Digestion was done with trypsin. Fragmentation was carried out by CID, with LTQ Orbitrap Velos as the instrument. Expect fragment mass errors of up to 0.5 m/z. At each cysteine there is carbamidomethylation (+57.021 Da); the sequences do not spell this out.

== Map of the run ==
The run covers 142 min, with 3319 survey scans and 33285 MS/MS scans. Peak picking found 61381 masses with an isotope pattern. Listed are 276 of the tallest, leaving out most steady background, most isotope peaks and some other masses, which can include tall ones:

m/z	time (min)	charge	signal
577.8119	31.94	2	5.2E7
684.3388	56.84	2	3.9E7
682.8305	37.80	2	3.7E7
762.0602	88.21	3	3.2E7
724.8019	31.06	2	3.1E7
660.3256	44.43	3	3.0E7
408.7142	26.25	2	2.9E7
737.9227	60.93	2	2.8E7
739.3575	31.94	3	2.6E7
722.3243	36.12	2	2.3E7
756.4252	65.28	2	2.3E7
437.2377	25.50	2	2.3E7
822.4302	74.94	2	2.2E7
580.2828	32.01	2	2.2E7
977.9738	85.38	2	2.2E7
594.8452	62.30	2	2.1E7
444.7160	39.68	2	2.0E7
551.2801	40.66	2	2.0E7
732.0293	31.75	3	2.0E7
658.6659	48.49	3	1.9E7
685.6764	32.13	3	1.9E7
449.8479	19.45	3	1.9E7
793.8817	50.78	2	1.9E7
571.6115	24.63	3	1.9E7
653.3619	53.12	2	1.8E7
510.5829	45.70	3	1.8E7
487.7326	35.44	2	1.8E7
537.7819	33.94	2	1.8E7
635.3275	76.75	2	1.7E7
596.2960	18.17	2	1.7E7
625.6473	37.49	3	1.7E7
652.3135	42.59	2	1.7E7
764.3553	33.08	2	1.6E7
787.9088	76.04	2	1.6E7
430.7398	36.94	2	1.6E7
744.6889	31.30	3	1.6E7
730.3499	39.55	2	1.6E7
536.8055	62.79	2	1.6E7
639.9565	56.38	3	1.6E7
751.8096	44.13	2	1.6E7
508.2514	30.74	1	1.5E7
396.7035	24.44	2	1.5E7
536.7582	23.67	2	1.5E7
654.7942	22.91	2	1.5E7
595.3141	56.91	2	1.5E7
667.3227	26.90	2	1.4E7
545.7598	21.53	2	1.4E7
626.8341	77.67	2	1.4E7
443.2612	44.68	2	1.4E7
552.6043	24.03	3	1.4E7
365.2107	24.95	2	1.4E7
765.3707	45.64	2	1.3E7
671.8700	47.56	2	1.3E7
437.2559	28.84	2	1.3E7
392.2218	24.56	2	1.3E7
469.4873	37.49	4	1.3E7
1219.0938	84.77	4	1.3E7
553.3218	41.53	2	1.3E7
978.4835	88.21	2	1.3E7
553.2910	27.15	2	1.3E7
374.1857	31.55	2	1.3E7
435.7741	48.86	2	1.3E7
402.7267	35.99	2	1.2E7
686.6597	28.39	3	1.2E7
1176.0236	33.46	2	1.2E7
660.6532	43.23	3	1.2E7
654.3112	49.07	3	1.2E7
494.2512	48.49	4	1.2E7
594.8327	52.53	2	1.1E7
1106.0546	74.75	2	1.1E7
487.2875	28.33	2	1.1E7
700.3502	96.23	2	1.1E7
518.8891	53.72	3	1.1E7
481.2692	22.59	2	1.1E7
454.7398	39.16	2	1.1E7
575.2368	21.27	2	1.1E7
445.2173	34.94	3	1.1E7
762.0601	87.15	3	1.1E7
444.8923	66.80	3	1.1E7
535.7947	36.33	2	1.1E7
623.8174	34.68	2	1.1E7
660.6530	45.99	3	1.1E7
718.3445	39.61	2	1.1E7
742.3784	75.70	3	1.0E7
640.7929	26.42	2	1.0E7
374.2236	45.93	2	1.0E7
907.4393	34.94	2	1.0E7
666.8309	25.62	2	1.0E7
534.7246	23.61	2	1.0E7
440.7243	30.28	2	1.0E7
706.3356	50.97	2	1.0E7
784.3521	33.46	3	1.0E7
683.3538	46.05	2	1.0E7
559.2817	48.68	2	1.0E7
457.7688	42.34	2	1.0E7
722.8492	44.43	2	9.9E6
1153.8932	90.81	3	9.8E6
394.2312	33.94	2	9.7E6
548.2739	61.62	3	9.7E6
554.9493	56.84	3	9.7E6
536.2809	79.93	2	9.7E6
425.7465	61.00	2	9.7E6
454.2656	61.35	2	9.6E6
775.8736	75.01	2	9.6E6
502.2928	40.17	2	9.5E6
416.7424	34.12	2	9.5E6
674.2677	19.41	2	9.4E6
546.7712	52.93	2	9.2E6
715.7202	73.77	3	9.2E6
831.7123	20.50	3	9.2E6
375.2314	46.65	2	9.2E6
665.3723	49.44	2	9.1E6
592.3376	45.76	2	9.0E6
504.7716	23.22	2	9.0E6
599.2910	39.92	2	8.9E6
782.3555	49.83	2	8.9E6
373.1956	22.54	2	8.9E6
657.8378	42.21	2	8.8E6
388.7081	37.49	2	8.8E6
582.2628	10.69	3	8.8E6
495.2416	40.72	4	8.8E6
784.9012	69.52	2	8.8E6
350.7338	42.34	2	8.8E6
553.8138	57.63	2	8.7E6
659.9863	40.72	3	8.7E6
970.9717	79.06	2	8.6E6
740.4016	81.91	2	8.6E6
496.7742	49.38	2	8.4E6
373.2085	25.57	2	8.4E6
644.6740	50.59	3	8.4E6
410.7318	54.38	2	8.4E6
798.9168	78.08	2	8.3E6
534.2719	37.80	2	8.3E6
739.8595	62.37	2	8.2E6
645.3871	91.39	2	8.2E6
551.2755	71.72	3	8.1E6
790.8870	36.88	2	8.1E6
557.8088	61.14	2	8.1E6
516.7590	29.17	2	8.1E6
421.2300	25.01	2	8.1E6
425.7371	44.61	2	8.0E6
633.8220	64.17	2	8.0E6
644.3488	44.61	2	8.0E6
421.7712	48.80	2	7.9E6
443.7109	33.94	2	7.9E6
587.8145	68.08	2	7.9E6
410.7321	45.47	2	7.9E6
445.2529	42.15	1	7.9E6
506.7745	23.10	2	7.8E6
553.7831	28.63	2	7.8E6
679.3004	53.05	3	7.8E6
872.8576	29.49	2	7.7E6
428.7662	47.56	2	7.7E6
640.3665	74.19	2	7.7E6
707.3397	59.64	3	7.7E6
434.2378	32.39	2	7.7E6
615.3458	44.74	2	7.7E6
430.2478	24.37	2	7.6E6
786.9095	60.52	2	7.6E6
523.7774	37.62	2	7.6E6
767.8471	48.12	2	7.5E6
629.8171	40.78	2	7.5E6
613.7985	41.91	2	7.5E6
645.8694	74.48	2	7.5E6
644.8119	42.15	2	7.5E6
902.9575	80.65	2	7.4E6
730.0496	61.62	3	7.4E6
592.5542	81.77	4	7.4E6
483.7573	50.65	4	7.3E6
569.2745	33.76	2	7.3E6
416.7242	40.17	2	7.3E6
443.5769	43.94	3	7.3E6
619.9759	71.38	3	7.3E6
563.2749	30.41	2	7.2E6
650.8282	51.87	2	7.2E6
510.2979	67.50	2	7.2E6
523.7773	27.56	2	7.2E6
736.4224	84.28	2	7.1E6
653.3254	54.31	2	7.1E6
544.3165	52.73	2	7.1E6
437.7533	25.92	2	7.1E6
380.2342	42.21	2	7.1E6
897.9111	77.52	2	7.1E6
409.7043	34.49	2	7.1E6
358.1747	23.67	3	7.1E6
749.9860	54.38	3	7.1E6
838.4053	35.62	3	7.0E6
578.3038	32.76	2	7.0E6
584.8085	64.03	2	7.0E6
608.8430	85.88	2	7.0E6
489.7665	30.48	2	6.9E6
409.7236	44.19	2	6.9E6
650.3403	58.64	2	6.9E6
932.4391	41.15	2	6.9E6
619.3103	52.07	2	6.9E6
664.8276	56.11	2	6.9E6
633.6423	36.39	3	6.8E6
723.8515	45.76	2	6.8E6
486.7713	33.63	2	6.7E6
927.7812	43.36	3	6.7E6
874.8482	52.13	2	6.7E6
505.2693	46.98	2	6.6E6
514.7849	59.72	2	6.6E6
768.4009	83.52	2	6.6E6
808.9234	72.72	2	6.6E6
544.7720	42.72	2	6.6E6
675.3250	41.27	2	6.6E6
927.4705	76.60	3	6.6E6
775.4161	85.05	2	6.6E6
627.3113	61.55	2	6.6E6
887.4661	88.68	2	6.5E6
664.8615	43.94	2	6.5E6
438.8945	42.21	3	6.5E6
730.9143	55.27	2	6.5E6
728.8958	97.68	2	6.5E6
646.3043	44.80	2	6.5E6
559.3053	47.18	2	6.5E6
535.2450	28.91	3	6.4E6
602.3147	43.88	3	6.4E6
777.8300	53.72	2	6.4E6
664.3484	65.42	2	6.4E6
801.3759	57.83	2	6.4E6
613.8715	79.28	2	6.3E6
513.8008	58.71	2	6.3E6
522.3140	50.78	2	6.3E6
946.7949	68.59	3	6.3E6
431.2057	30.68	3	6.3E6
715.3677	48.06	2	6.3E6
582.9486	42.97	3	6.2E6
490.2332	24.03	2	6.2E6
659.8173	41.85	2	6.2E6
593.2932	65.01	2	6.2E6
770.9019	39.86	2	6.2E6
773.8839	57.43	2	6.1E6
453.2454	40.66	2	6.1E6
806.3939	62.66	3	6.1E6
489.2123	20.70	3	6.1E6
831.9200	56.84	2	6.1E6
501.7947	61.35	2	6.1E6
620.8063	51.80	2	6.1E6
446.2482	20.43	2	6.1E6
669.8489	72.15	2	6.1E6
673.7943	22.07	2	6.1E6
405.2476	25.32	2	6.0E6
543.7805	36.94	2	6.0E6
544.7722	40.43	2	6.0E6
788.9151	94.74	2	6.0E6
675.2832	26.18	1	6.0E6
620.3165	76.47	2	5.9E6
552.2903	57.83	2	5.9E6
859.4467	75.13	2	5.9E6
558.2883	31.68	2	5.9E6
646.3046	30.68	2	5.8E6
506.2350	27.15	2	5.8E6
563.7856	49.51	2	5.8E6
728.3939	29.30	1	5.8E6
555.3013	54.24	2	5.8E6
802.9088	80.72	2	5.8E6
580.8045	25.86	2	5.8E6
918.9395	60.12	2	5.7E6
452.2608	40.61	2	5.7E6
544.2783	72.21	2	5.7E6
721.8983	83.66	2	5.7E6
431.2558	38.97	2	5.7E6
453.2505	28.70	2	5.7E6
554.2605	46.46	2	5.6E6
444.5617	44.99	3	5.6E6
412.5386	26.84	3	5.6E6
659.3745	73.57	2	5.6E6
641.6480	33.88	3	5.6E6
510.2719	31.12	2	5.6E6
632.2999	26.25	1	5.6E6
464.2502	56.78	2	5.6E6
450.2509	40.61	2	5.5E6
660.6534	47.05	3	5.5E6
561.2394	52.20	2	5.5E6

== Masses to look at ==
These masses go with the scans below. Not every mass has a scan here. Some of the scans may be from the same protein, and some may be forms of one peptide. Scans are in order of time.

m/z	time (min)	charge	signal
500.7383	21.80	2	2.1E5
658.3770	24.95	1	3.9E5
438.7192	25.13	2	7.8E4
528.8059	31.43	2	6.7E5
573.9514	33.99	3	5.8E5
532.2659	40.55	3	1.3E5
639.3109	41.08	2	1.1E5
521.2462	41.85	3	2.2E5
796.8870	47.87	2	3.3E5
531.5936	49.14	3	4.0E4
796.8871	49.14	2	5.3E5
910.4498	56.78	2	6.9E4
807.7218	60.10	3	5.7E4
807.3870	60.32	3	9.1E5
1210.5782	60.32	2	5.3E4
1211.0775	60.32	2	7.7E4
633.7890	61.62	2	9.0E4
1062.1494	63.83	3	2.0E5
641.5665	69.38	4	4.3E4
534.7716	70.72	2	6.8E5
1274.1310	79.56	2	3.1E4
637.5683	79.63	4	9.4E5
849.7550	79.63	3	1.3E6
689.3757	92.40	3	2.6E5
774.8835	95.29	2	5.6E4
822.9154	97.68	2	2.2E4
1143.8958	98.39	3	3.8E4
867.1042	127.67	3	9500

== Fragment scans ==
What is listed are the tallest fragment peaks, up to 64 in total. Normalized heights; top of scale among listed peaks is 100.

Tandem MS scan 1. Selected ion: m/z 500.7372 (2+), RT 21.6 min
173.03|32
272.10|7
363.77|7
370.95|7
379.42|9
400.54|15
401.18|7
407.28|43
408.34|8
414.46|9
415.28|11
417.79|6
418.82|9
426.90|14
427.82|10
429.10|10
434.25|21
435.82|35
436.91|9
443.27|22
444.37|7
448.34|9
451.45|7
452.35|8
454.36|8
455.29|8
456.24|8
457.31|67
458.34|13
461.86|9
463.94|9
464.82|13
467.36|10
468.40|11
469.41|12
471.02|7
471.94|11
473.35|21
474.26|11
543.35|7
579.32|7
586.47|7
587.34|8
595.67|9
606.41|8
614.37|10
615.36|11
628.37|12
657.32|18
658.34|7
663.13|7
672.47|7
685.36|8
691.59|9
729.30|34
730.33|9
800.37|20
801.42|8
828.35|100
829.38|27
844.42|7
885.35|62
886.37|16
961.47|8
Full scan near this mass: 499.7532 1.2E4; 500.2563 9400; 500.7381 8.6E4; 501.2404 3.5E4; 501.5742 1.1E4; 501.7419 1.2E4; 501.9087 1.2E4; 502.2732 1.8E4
Match: SPGTDSPSPR (30%); or EQEEAAAPR (20%); or something unlisted (50%)
Annotated peaks (best match): 456.24 (y4), 457.31 (y9^2), 543.35 (y5), 729.30 (b8), 730.33 (b8 13C)

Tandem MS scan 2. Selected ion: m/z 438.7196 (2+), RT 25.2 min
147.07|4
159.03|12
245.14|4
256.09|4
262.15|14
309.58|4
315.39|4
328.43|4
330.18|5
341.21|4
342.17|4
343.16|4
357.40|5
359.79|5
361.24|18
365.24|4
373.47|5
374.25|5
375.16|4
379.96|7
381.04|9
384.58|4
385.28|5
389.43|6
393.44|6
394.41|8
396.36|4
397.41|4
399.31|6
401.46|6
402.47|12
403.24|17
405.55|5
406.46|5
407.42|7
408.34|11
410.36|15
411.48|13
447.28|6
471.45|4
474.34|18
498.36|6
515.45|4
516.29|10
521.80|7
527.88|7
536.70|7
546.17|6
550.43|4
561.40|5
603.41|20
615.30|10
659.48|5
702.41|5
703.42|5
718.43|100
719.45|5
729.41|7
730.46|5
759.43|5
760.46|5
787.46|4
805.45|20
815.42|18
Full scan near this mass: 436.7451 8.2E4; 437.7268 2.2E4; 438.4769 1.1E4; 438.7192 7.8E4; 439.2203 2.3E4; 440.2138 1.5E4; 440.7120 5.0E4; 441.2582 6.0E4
Match: ASDELVDK (99%)
Annotated peaks: 147.07 (y1), 159.03 (b2), 245.14 (y2-NH3), 256.09 (b3-H2O), 262.15 (y2), 361.24 (y3), 385.28 (b4-H2O), 403.24 (b4), 474.34 (y4), 498.36 (b5-H2O), 516.29 (b5), 603.41 (y5), 615.30 (b6), 702.41 (a7), 718.43 (y6), 719.45 (y6 13C), 787.46 (y7-H2O), 805.45 (y7)

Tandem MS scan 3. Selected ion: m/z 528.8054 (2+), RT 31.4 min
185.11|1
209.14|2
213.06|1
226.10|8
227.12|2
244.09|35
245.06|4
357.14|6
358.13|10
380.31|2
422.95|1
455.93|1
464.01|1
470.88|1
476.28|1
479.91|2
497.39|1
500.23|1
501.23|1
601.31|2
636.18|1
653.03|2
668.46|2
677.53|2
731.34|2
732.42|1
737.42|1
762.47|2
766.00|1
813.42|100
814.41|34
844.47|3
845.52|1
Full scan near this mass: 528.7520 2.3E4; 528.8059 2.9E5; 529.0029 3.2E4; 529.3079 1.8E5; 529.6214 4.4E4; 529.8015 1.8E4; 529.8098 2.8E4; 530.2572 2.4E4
Match: unassigned

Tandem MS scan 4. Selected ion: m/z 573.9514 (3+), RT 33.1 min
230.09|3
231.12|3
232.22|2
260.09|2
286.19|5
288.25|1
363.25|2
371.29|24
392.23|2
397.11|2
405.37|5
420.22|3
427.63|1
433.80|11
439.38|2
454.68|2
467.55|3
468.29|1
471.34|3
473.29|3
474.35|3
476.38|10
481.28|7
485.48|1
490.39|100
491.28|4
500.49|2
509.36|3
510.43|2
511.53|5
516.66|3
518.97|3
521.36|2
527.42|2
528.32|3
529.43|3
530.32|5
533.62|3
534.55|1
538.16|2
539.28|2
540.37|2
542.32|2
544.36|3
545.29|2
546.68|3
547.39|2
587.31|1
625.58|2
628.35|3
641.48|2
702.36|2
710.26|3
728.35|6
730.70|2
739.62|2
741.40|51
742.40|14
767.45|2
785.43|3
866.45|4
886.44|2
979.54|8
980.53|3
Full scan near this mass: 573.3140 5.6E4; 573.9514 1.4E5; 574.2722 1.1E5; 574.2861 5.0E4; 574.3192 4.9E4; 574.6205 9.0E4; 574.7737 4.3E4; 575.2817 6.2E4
Match: none found

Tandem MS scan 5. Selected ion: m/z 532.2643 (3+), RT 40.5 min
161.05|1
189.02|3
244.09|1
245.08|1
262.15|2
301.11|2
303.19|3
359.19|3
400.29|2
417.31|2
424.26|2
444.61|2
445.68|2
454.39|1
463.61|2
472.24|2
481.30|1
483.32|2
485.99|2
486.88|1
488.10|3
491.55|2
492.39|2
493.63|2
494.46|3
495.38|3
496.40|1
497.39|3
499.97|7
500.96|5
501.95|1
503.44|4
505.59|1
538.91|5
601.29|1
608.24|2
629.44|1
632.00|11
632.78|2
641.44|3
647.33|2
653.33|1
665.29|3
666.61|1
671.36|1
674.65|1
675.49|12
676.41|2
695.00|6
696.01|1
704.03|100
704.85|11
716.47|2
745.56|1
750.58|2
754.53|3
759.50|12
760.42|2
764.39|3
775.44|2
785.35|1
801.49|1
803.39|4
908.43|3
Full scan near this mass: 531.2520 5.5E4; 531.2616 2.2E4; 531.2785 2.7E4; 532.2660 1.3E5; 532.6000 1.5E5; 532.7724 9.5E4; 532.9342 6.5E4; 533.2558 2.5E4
Match: STGSWSTLQTQDRK (98%)
Annotated peaks: 189.02 (b2), 303.19 (y2), 495.38 (y8^2), 538.91 (y9^2), 632.00 (y10^2), 647.33 (y5), 675.49 (y11^2), 704.03 (y12^2), 754.53 (y13^2)

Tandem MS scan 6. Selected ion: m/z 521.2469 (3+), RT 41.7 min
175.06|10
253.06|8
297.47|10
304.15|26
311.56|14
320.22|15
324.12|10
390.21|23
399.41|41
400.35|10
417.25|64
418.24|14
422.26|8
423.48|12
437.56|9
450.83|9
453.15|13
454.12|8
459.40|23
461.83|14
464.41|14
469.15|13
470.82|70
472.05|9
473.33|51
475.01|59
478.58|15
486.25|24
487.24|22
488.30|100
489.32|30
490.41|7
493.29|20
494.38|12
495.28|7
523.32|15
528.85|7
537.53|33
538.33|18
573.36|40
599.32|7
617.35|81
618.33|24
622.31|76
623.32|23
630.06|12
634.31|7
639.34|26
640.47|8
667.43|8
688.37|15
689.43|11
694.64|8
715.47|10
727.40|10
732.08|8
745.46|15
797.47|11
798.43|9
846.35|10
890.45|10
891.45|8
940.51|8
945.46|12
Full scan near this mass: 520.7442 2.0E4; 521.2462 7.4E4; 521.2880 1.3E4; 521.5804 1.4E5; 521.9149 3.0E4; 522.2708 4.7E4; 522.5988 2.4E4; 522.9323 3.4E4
Match: EMRAEAEQ[Deamidated]Q[Deamidated]LQAR (55%); or EMRAEAEQQ[Deamidated]LQ[Deamidated]AR (35%); or EMRAEAEQ[Deamidated]QLQ[Deamidated]AR (10%)
Annotated peaks (best match): 175.06 (y1), 417.25 (b3), 418.24 (b3 13C), 473.33 (y8^2), 488.30 (b4), 489.32 (b4 13C), 528.85 (y9-H2O^2), 573.36 (y10^2), 617.35 (b5), 618.33 (b5 13C), 688.37 (b6), 694.64 (b12^2), 745.46 (y6), 945.46 (y8)

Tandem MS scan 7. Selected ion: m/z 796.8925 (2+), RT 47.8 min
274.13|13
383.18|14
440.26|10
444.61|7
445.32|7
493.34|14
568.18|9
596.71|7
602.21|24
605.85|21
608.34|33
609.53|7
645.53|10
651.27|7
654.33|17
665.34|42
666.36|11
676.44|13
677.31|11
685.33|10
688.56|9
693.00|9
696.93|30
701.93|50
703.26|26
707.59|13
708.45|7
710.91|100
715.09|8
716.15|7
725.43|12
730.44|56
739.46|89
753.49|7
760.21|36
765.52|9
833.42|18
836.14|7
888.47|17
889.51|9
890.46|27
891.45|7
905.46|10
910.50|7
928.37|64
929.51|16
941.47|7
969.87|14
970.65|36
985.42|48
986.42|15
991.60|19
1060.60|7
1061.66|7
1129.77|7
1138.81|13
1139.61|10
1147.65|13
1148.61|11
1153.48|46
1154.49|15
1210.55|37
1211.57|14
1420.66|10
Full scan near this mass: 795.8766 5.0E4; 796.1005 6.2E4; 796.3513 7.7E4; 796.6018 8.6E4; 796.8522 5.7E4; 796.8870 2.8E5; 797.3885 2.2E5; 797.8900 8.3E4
Match: SGDRGETGPAGPAGPIGP (99%)
Annotated peaks: 383.18 (y4), 440.26 (y5), 445.32 (a5), 493.34 (y6-H2O or b11^2), 602.21 (b6), 605.85 (b14^2), 608.34 (y7), 609.53 (y7 13C), 654.33 (b15^2), 665.34 (y8), 666.36 (y8 13C), 685.33 (b7-H2O), 703.26 (b7), 710.91 (b16^2), 739.46 (b17^2), 753.49 (y17^2), 760.21 (b8), 833.42 (y10), 890.46 (y11), 891.45 (y11 13C), 910.50 (b10-H2O), 928.37 (b10), 929.51 (b10 13C), 985.42 (b11), 986.42 (b11 13C), 991.60 (y12), 1153.48 (b13), 1154.49 (b13 13C), 1210.55 (b14), 1211.57 (b14 13C), 1420.66 (b16)

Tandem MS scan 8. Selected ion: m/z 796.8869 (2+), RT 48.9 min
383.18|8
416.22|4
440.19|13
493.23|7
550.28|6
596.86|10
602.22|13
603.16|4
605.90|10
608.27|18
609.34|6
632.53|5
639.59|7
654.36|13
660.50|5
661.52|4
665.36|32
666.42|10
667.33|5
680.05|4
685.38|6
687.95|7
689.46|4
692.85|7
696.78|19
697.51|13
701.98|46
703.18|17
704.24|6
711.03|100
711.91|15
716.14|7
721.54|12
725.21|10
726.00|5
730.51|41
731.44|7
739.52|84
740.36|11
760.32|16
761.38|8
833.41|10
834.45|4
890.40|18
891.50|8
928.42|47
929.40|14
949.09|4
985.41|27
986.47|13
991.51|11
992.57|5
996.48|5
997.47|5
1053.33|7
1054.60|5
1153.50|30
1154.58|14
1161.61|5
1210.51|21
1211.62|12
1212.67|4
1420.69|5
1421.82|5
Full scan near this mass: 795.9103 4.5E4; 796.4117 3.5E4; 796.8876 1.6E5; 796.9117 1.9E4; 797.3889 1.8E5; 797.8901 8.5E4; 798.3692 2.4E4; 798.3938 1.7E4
Same precursor as scan 7. Recurring here: scan 7's b17^2, y4, y5, y7, y8, y10, y11 and y12.
Match: SGDRGETGPAGPAGPIGP (99%)
Annotated peaks: 383.18 (y4), 416.22 (b4), 440.19 (y5), 602.22 (b6), 603.16 (b6 13C), 605.90 (b14^2), 608.27 (y7), 609.34 (y7 13C), 654.36 (b15^2), 665.36 (y8), 666.42 (y8 13C), 685.38 (b7-H2O), 701.98 (b16-H2O^2), 711.03 (b16^2), 730.51 (b17-H2O^2), 739.52 (b17^2), 760.32 (b8), 761.38 (b8 13C), 833.41 (y10), 834.45 (y10 13C), 890.40 (y11), 891.50 (y11 13C), 928.42 (b10), 929.40 (b10 13C), 985.41 (b11), 986.47 (b11 13C), 991.51 (y12), 992.57 (y12 13C), 1153.50 (b13), 1154.58 (b13 13C), 1210.51 (b14), 1211.62 (b14 13C), 1420.69 (b16), 1421.82 (b16 13C)

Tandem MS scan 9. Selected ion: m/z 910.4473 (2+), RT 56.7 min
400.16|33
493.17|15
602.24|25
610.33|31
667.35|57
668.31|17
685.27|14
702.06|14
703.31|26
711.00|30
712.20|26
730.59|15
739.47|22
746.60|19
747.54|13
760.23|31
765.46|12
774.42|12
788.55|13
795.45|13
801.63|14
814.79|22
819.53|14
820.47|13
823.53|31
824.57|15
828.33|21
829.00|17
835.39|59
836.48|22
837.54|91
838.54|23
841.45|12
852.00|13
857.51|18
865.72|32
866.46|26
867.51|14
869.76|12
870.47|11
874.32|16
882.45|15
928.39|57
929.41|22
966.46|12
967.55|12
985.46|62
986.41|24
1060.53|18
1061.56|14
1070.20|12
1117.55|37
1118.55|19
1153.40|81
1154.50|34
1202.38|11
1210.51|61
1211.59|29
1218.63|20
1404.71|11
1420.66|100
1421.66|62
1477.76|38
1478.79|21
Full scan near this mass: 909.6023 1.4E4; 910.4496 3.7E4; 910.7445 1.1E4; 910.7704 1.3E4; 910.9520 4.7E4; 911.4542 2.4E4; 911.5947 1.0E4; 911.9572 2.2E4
Against scan 7, the neutral mass is about 227.11 Da heavier. The peaks in common include that scan's b8, b10, b11, b13, b14, b16, b16^2 and b17^2. Moved by the same mass: that scan's y4 to 610.33 (y7 here), y5 to 667.35 (y8 here), y7 to 835.39 (y10 here), y10 to 1060.53 (y13 here), y11 to 1117.55 (y14 here).
Match: SGDRGETGPAGPAGPIGPVGA (99%)
Annotated peaks: 400.16 (y5), 493.17 (b11^2), 602.24 (b6), 610.33 (y7), 667.35 (y8), 668.31 (y8 13C), 685.27 (b7-H2O), 703.31 (b7), 711.00 (b16^2), 739.47 (b17^2), 760.23 (b8), 835.39 (y10), 836.48 (y10 13C), 837.54 (b19^2), 928.39 (b10), 929.41 (b10 13C), 985.46 (b11), 986.41 (b11 13C), 1060.53 (y13), 1061.56 (y13 13C), 1117.55 (y14), 1118.55 (y14 13C), 1153.40 (b13), 1154.50 (b13 13C), 1210.51 (b14), 1211.59 (b14 13C), 1218.63 (y15), 1404.71 (y17), 1420.66 (b16), 1421.66 (b16 13C), 1477.76 (b17), 1478.79 (b17 13C)

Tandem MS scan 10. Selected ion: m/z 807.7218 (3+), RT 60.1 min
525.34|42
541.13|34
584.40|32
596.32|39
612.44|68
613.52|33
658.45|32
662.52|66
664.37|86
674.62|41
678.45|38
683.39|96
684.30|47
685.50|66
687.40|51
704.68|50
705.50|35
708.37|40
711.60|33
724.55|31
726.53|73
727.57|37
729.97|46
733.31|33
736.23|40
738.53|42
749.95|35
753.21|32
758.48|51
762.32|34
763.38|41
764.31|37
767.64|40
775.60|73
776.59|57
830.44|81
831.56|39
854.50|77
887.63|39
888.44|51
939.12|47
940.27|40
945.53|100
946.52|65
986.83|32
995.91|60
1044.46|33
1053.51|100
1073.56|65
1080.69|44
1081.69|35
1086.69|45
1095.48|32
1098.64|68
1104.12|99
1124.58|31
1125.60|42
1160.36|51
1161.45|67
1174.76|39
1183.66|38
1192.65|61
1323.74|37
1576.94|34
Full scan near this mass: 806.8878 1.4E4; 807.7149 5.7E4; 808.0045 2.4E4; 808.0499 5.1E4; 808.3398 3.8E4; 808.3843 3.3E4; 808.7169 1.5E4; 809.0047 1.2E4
Match: LRTQLNQNEYSQDFSAYNTK at M+1 (90%)
Annotated peaks: 525.34 (y4), 596.32 (y5), 612.44 (b5), 613.52 (b5 13C), 662.52 (y11^2), 674.62 (b11^2), 683.39 (y6), 684.30 (y6 13C), 726.53 (b6), 727.57 (b6 13C), 738.53 (b12^2), 830.44 (y7), 831.56 (y7 13C), 854.50 (b7), 945.53 (y8), 946.52 (y8 13C), 1073.56 (y9), 1323.74 (y11)

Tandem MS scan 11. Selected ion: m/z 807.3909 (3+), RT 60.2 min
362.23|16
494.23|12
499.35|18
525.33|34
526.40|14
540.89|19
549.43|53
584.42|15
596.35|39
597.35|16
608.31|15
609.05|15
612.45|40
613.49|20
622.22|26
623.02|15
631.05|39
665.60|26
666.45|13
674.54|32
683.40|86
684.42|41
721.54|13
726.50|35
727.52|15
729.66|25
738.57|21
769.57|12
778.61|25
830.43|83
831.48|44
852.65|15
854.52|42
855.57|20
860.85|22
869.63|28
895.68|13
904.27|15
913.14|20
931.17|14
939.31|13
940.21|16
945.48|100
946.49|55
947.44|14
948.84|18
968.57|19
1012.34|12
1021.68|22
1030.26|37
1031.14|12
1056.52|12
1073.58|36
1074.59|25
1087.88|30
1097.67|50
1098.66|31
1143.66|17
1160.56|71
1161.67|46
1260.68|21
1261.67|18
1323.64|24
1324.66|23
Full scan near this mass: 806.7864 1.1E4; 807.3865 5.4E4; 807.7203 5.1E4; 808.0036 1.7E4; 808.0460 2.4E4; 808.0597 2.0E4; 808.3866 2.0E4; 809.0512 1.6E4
Match: LRTQLNQNEYSQDFSAYNTK (99%)
Annotated peaks: 362.23 (y3), 499.35 (b4), 525.33 (y4), 526.40 (y4 13C), 549.43 (b9^2), 584.42 (a5), 596.35 (y5), 597.35 (y5 13C), 612.45 (b5), 613.49 (b5 13C), 631.05 (b10^2), 665.60 (b11-H2O^2), 674.54 (b11^2), 683.40 (y6), 684.42 (y6 13C), 726.50 (b6), 727.52 (b6 13C), 729.66 (b12-H2O^2), 738.57 (b12^2), 830.43 (y7), 831.48 (y7 13C), 854.52 (b7), 855.57 (b7 13C), 869.63 (b14^2), 913.14 (b15^2), 945.48 (y8), 946.49 (y8 13C), 948.84 (b16^2), 968.57 (b8), 1030.26 (b17^2), 1056.52 (y9-NH3), 1073.58 (y9), 1074.59 (y9 13C), 1097.67 (b9), 1098.66 (b9 13C), 1160.56 (y10), 1161.67 (y10 13C), 1260.68 (b10), 1261.67 (b10 13C), 1323.64 (y11), 1324.66 (y11 13C)

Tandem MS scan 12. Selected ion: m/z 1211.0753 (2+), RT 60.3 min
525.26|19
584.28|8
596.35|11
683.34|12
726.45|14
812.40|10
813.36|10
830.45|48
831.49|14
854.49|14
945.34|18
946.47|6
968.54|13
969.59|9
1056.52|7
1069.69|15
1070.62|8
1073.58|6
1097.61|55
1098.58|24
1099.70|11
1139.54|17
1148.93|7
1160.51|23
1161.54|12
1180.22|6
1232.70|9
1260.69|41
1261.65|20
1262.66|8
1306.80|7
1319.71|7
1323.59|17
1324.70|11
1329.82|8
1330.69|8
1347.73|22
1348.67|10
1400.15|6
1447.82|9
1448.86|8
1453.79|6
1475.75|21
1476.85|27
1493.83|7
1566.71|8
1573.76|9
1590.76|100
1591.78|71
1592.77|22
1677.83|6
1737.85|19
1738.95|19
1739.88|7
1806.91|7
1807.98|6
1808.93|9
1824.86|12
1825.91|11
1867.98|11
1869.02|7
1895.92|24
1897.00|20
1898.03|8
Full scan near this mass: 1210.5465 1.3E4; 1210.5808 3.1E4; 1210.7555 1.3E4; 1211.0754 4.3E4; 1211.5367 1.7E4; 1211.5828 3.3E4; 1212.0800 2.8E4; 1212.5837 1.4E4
Match: LRTQLNQNEYSQDFSAYNTK at M+1 (99%)
Annotated peaks: 525.26 (y4), 584.28 (a5), 596.35 (y5), 683.34 (y6), 726.45 (b6), 812.40 (y7-H2O), 830.45 (y7), 831.49 (y7 13C), 854.49 (b7), 945.34 (y8), 946.47 (y8 13C), 968.54 (b8), 969.59 (b8 13C), 1056.52 (y9-NH3), 1069.69 (a9), 1073.58 (y9), 1097.61 (b9), 1098.58 (b9 13C), 1160.51 (y10), 1161.54 (y10 13C), 1232.70 (a10), 1260.69 (b10), 1261.65 (b10 13C), 1319.71 (a11), 1323.59 (y11), 1324.70 (y11 13C), 1329.82 (b11-H2O), 1347.73 (b11), 1348.67 (b11 13C), 1475.75 (b12), 1566.71 (y13), 1573.76 (b13-NH3), 1590.76 (b13), 1591.78 (b13 13C), 1677.83 (y14-NH3), 1737.85 (b14), 1738.95 (b14 13C), 1806.91 (b15-H2O), 1808.93 (y15), 1824.86 (b15), 1825.91 (b15 13C), 1895.92 (b16), 1897.00 (b16 13C)

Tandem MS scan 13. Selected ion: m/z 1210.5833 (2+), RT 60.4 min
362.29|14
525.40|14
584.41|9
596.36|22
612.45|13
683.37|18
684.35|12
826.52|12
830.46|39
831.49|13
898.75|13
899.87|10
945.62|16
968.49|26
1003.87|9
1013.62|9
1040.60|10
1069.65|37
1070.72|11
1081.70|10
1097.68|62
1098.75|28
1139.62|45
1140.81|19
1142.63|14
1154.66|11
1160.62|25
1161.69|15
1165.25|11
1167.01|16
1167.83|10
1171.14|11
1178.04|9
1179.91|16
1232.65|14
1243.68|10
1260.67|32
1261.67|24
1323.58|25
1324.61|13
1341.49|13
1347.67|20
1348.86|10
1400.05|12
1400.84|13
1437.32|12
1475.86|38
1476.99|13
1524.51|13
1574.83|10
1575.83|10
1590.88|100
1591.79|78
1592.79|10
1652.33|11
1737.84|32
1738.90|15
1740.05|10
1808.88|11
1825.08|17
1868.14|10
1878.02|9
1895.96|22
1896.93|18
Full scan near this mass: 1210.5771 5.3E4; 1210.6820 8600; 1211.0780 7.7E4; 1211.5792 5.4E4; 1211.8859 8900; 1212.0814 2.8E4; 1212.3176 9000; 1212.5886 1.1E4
The same neutral mass as scan 11, at another charge and at about the same time. The peaks in common include scan 11's y3, y4, y5, y6, y7, y8, y10 and y11.
Match: LRTQLNQNEYSQDFSAYNTK (99%)
Annotated peaks: 362.29 (y3), 525.40 (y4), 584.41 (a5), 596.36 (y5), 612.45 (b5), 683.37 (y6), 826.52 (a7), 830.46 (y7), 831.49 (y7 13C), 945.62 (y8), 968.49 (b8), 1069.65 (a9), 1097.68 (b9), 1098.75 (b9 13C), 1142.63 (y10-H2O), 1160.62 (y10), 1161.69 (y10 13C), 1243.68 (b10-NH3), 1260.67 (b10), 1261.67 (b10 13C), 1323.58 (y11), 1324.61 (y11 13C), 1347.67 (b11), 1348.86 (b11 13C), 1475.86 (b12), 1476.99 (b12 13C), 1590.88 (b13), 1591.79 (b13 13C), 1737.84 (b14), 1738.90 (b14 13C), 1808.88 (y15), 1825.08 (b15), 1878.02 (b16-H2O), 1895.96 (b16), 1896.93 (b16 13C)

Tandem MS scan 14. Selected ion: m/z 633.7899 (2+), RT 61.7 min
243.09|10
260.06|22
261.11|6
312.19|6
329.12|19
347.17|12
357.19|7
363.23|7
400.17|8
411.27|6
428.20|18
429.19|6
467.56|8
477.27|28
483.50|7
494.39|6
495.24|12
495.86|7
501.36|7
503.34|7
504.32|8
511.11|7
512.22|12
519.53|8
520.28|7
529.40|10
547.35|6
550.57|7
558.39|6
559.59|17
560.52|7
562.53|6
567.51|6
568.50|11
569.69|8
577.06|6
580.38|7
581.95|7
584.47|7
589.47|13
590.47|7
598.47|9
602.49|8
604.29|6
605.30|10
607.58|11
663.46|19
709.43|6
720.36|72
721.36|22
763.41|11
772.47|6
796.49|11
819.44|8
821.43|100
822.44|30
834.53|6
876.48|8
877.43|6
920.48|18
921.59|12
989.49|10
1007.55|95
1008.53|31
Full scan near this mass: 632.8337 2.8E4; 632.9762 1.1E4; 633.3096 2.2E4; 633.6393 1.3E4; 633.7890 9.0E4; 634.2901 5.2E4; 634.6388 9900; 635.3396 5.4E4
Match: MQSVTGWNMGR (99%)
Annotated peaks: 243.09 (b2-NH3), 260.06 (b2), 329.12 (b3-H2O), 347.17 (b3), 363.23 (y3), 411.27 (y7^2), 428.20 (b4-H2O), 477.27 (y4), 504.32 (y9^2), 547.35 (b5), 568.50 (y10^2), 604.29 (b6), 663.46 (y5), 720.36 (y6), 721.36 (y6 13C), 772.47 (b7-H2O), 821.43 (y7), 822.44 (y7 13C), 876.48 (a8), 920.48 (y8), 921.59 (y8 13C), 989.49 (y9-H2O), 1007.55 (y9), 1008.53 (y9 13C)

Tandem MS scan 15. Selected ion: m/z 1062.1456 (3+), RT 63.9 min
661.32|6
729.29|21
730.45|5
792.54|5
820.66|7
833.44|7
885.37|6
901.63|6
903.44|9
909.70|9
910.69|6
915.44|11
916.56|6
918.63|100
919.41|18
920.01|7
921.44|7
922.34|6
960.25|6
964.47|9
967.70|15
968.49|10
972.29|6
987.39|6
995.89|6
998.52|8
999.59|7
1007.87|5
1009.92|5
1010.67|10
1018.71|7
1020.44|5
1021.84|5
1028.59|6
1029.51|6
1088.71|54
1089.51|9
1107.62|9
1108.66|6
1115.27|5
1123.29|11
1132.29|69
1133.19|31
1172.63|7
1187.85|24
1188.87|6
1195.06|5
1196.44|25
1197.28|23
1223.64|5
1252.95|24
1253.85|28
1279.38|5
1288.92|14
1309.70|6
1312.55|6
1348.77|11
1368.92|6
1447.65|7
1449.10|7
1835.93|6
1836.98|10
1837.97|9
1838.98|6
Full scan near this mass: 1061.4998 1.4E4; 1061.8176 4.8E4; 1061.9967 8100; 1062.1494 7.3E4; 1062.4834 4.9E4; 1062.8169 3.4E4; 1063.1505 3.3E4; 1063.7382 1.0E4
Match: SEGSSCALESPGSVPVGICHGSLGEPQGN[Deamidated]QGK at M+1 (70%); or SEGSSCALESPGSVPVGICHGSLGEPQ[Deamidated]GNQGK at M+1 (15%); or something unlisted (15%)
Annotated peaks (best match): 661.32 (b7-H2O), 729.29 (y7), 730.45 (y7 13C), 820.66 (y16^2), 903.44 (b9-H2O), 909.70 (y18-H2O^2), 915.44 (y9), 916.56 (y9 13C), 918.63 (y18^2), 921.44 (b9), 1028.59 (y10), 1088.71 (y22^2), 1123.29 (y23-H2O^2), 1132.29 (y23^2), 1172.63 (y12), 1187.85 (y24-H2O^2), 1196.44 (y24^2), 1252.95 (y25^2), 1288.92 (y26^2), 1309.70 (y13), 1348.77 (b14), 1835.93 (y18)

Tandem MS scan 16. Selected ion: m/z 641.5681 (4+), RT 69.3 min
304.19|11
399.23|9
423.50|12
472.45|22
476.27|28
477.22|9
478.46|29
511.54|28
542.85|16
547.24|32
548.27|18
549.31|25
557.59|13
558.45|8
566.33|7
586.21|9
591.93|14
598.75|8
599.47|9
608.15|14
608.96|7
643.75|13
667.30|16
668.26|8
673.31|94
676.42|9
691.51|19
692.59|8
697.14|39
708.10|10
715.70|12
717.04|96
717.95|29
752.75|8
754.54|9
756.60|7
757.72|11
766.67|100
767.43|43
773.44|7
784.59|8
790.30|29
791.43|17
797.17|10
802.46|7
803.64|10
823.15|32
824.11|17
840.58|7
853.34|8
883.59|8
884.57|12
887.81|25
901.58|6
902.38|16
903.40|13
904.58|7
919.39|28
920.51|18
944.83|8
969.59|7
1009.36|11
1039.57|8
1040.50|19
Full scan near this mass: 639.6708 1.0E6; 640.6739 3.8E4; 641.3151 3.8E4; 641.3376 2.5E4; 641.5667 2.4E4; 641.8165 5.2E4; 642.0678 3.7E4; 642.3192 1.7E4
Match: SLDHHIVTPLTAM[Oxidation]VIENEAGDER (80%); or SLDHHIVTP[Oxidation]LTAMVIENEAGDER (15%)
Annotated peaks (best match): 304.19 (y2), 476.27 (y4), 477.22 (y4 13C), 511.54 (b14^3), 547.24 (y5), 557.59 (b10^2), 566.33 (y10^2), 598.75 (b11-H2O^2), 608.15 (b11^2), 643.75 (b12^2), 673.31 (b18^3), 676.42 (y6), 697.14 (b19^3), 708.10 (b13-H2O^2), 717.04 (b13^2), 766.67 (b14^2), 790.30 (y7), 791.43 (y7 13C), 802.46 (b7), 823.15 (b15^2), 887.81 (b16^2), 902.38 (y8-NH3), 919.39 (y8), 920.51 (y8 13C), 944.83 (b17^2), 1009.36 (b18^2)

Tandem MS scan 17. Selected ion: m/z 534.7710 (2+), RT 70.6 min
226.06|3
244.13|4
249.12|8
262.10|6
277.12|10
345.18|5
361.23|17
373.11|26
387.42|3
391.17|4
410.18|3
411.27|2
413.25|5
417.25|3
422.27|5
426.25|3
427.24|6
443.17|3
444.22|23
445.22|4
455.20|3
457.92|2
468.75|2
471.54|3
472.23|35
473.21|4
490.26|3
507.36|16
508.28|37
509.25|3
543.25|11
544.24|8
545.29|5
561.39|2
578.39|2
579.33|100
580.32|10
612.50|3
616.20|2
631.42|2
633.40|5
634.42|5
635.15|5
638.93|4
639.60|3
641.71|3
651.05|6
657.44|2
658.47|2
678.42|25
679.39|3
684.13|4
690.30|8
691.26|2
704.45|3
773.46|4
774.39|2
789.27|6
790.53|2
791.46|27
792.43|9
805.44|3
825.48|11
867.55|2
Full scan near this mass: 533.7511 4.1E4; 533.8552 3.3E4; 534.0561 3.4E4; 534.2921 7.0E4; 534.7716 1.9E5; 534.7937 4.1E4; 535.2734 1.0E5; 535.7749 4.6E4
Match: SRTSFVEDK (60%); or something unlisted (40%)
Annotated peaks: 262.10 (y2), 345.18 (b3), 373.11 (y3-H2O), 391.17 (y3), 490.26 (y4), 561.39 (b5-H2O), 579.33 (b5), 580.32 (b5 13C), 678.42 (b6), 679.39 (b6 13C), 825.48 (y7)

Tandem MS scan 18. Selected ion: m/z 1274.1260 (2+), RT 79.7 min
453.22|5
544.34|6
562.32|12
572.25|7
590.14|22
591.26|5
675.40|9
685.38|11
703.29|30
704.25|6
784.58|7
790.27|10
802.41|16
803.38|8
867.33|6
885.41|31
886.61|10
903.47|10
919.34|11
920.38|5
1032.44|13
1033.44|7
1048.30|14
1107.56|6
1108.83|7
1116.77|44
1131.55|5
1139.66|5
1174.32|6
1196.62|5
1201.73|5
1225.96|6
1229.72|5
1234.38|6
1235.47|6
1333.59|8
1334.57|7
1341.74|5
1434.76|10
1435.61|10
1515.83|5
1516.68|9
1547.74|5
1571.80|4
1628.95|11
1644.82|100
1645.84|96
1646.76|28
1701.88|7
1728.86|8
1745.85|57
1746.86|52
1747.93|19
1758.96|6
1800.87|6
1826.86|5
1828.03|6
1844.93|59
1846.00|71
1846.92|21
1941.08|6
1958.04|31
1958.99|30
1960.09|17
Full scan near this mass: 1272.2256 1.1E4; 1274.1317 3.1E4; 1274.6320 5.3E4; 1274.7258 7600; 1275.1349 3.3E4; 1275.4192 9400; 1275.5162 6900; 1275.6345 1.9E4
Match: SLDHHIVTPLTAMVIENEAGDER (99%)
Annotated peaks: 453.22 (b4), 562.32 (a5), 572.25 (b5-H2O), 590.14 (b5), 591.26 (b5 13C), 675.40 (a6), 685.38 (b6-H2O), 703.29 (b6), 704.25 (b6 13C), 790.27 (y7), 802.41 (b7), 803.38 (b7 13C), 885.41 (b8-H2O), 886.61 (b8-H2O 13C), 903.47 (b8), 919.34 (y8), 920.38 (y8 13C), 1032.44 (y9), 1033.44 (y9 13C), 1048.30 (y19^2), 1107.56 (y20-H2O^2), 1116.77 (y20^2), 1131.55 (y10), 1174.32 (y21^2), 1196.62 (b11-H2O), 1333.59 (y12), 1334.57 (y12 13C), 1434.76 (y13), 1435.61 (y13 13C), 1515.83 (b14), 1547.74 (y14), 1628.95 (b15), 1644.82 (y15), 1645.84 (y15 13C), 1728.86 (y16-NH3), 1745.85 (y16), 1746.86 (y16 13C), 1826.86 (y17-H2O), 1844.93 (y17), 1846.00 (y17 13C), 1941.08 (y18-NH3), 1958.04 (y18), 1958.99 (y18 13C)

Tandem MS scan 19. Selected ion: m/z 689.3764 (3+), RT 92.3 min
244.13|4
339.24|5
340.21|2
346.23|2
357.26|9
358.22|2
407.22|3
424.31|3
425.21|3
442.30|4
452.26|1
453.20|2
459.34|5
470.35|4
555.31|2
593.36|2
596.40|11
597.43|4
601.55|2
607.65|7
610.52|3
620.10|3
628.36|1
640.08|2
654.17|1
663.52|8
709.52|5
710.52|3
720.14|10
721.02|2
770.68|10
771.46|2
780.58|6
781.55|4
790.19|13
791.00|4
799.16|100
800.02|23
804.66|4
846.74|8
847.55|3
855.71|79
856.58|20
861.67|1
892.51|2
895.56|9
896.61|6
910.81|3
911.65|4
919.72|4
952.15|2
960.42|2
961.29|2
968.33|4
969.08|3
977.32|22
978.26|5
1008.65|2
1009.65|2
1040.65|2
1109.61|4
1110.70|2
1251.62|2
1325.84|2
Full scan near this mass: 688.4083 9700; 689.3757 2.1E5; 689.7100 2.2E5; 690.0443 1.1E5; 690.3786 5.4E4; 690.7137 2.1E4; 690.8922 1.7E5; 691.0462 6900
Match: LNQIGTLSETLDAIHLAQK at M+1 (90%)
Annotated peaks: 339.24 (b3-NH3), 346.23 (y3), 442.30 (y4-NH3), 459.34 (y4), 596.40 (y5), 597.43 (y5 13C), 620.10 (y11^2), 663.52 (y12^2), 709.52 (y6), 710.52 (y6 13C), 720.14 (y13^2), 770.68 (y14^2), 780.58 (y7), 781.55 (y7 13C), 790.19 (y15-H2O^2), 799.16 (y15^2), 846.74 (y16-H2O^2), 855.71 (y16^2), 895.56 (y8), 896.61 (y8 13C), 919.72 (y17^2), 1008.65 (y9), 1109.61 (y10), 1110.70 (y10 13C), 1325.84 (y12)

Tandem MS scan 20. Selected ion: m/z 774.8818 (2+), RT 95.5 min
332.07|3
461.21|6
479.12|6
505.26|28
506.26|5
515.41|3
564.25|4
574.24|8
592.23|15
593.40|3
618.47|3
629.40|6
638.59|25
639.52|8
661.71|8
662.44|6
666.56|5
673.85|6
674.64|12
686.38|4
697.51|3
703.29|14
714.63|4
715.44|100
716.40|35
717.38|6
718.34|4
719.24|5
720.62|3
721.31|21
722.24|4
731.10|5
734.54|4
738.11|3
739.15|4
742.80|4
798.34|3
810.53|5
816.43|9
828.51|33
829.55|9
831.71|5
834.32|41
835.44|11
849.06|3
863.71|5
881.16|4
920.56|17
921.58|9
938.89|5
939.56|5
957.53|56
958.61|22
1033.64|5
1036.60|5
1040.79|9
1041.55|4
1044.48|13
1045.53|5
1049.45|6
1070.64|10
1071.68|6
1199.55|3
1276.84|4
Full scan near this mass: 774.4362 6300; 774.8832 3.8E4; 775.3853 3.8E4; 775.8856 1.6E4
Match: N[Deamidated]SM[Oxidation]EIEIPLPFGGK (99%)
Annotated peaks: 332.07 (b3-H2O), 461.21 (b4-H2O), 479.12 (b4), 505.26 (y5), 506.26 (y5 13C), 564.25 (a5), 574.24 (b5-H2O), 592.23 (b5), 593.40 (b5 13C), 618.47 (y6), 673.85 (y12^2), 703.29 (b6-H2O), 715.44 (y7), 716.40 (y7 13C), 721.31 (b6), 722.24 (b6 13C), 810.53 (y8-H2O), 816.43 (b7-H2O), 828.51 (y8), 829.55 (y8 13C), 834.32 (b7), 835.44 (b7 13C), 939.56 (y9-H2O), 957.53 (y9), 958.61 (y9 13C), 1044.48 (b9), 1045.53 (b9 13C), 1070.64 (y10), 1071.68 (y10 13C)

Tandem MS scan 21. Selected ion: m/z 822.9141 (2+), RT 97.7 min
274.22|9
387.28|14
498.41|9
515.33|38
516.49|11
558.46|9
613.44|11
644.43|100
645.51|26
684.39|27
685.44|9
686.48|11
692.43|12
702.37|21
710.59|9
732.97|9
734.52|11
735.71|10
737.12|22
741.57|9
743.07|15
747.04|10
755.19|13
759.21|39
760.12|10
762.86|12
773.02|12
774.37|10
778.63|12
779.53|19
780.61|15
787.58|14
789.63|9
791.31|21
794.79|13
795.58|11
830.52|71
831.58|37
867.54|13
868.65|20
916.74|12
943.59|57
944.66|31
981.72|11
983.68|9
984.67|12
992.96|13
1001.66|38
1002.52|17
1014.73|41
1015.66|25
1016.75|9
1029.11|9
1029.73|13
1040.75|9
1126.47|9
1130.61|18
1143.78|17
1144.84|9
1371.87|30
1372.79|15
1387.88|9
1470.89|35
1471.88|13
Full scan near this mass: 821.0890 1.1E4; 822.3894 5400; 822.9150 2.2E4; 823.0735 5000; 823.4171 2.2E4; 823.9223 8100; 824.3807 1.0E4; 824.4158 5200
Match: SAVDEEALWEQLVR (99%)
Annotated peaks: 274.22 (y2), 387.28 (y3), 498.41 (y4-NH3), 515.33 (y4), 516.49 (y4 13C), 613.44 (b6-H2O), 644.43 (y5), 645.51 (y5 13C), 684.39 (b7-H2O), 685.44 (b7-H2O 13C), 702.37 (b7), 779.53 (y13^2), 830.52 (y6), 831.58 (y6 13C), 943.59 (y7), 944.66 (y7 13C), 983.68 (b9-H2O), 1001.66 (b9), 1002.52 (b9 13C), 1014.73 (y8), 1015.66 (y8 13C), 1130.61 (b10), 1143.78 (y9), 1144.84 (y9 13C), 1371.87 (b12), 1372.79 (b12 13C), 1387.88 (y11), 1470.89 (b13), 1471.88 (b13 13C)

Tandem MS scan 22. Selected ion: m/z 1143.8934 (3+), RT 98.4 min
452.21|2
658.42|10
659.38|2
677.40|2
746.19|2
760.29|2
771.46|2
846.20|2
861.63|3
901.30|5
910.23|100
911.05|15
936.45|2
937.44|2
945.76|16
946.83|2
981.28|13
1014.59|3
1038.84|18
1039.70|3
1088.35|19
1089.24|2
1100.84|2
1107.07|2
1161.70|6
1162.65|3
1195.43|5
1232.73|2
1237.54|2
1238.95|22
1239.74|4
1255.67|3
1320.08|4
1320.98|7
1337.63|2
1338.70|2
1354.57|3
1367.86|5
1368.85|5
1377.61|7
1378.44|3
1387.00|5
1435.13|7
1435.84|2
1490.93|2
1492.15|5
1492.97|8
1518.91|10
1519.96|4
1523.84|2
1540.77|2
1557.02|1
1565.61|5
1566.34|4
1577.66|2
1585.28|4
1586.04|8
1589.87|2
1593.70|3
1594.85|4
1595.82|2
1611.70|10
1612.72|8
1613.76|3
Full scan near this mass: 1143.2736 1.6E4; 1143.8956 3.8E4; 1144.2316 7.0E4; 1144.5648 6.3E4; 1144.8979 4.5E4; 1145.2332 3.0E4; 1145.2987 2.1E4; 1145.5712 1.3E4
Match: IFGEDDNYSDVVDAAPPTRPGAGAGSVLPLFPGK (90%)
Annotated peaks: 658.42 (y6), 861.63 (y18^2), 910.23 (y19^2), 945.76 (y20^2), 981.28 (y21^2), 1014.59 (y10), 1038.84 (y22^2), 1088.35 (y23^2), 1195.43 (y25^2), 1238.95 (y26^2), 1255.67 (b11), 1320.08 (y27^2), 1337.63 (b12-NH3), 1338.70 (b12-NH3 13C), 1354.57 (b12), 1367.86 (y15), 1368.85 (y15 13C), 1387.00 (b28^2), 1565.61 (b31^2), 1585.28 (y32^2), 1593.70 (b15-H2O), 1611.70 (b15), 1612.72 (b15 13C)

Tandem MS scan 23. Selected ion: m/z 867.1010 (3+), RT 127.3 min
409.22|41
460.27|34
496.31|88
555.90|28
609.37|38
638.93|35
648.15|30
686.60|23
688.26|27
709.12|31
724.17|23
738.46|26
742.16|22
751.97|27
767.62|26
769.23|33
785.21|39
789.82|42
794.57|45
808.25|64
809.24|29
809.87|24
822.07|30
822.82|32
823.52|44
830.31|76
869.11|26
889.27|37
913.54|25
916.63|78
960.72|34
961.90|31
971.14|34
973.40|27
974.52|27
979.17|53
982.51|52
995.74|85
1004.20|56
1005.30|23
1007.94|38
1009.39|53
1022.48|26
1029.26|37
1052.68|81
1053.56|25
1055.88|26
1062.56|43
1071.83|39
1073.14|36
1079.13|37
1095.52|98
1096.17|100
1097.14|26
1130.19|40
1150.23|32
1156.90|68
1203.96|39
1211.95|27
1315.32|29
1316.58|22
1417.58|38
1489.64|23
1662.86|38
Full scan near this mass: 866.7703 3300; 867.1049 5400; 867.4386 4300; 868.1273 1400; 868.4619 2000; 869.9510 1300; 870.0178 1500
Match: VLTQIGTSIQDFIEAEDELSSFR at M+1 (70%); or VLTQ[Deamidated]IGTSIQDFIEAEDELSSFR (10%); or VLTQIGTSIQ[Deamidated]DFIEAEDELSSFR (10%)
Annotated peaks (best match): 409.22 (y3), 496.31 (y4), 609.37 (y5), 709.12 (b13^2), 738.46 (y6), 913.54 (b9), 982.51 (y8), 995.74 (b18^2), 1022.48 (y18^2), 1053.56 (y9), 1079.13 (y19^2), 1095.52 (b20^2), 1130.19 (b21-H2O^2)

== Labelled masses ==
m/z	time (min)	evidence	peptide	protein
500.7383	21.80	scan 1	SPGTDSPSPR (only a guess)	-
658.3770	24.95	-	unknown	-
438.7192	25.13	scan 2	ASDELVDK	-
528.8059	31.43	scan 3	unknown	-
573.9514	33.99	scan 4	unknown	-
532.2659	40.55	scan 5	STGSWSTLQTQDRK	-
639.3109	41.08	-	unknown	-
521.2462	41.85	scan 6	EMRAEAEQ[Deamidated]Q[Deamidated]LQAR (site uncertain)	-
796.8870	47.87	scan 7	SGDRGETGPAGPAGPIGP	-
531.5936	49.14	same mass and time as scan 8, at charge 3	SGDRGETGPAGPAGPIGP	-
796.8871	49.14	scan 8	SGDRGETGPAGPAGPIGP	-
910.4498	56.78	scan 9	SGDRGETGPAGPAGPIGPVGA	-
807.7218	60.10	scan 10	LRTQLNQNEYSQDFSAYNTK at M+1	-
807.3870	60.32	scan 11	LRTQLNQNEYSQDFSAYNTK	-
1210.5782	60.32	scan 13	LRTQLNQNEYSQDFSAYNTK	-
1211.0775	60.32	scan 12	LRTQLNQNEYSQDFSAYNTK at M+1	-
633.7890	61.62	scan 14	MQSVTGWNMGR	-
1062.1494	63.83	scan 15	SEGSSCALESPGSVPVGICHGSLGEPQGN[Deamidated]QGK at M+1 (uncertain)	-
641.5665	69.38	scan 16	SLDHHIVTPLTAM[Oxidation]VIENEAGDER (site uncertain)	-
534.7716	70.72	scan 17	SRTSFVEDK (uncertain)	-
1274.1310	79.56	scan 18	SLDHHIVTPLTAMVIENEAGDER	-
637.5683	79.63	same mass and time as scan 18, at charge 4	SLDHHIVTPLTAMVIENEAGDER	-
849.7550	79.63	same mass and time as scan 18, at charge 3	SLDHHIVTPLTAMVIENEAGDER	-
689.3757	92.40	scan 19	LNQIGTLSETLDAIHLAQK at M+1	eno
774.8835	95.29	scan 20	N[Deamidated]SM[Oxidation]EIEIPLPFGGK	-
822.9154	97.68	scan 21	SAVDEEALWEQLVR	-
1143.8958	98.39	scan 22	IFGEDDNYSDVVDAAPPTRPGAGAGSVLPLFPGK	-
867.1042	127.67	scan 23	VLTQIGTSIQDFIEAEDELSSFR at M+1 (modification uncertain)	-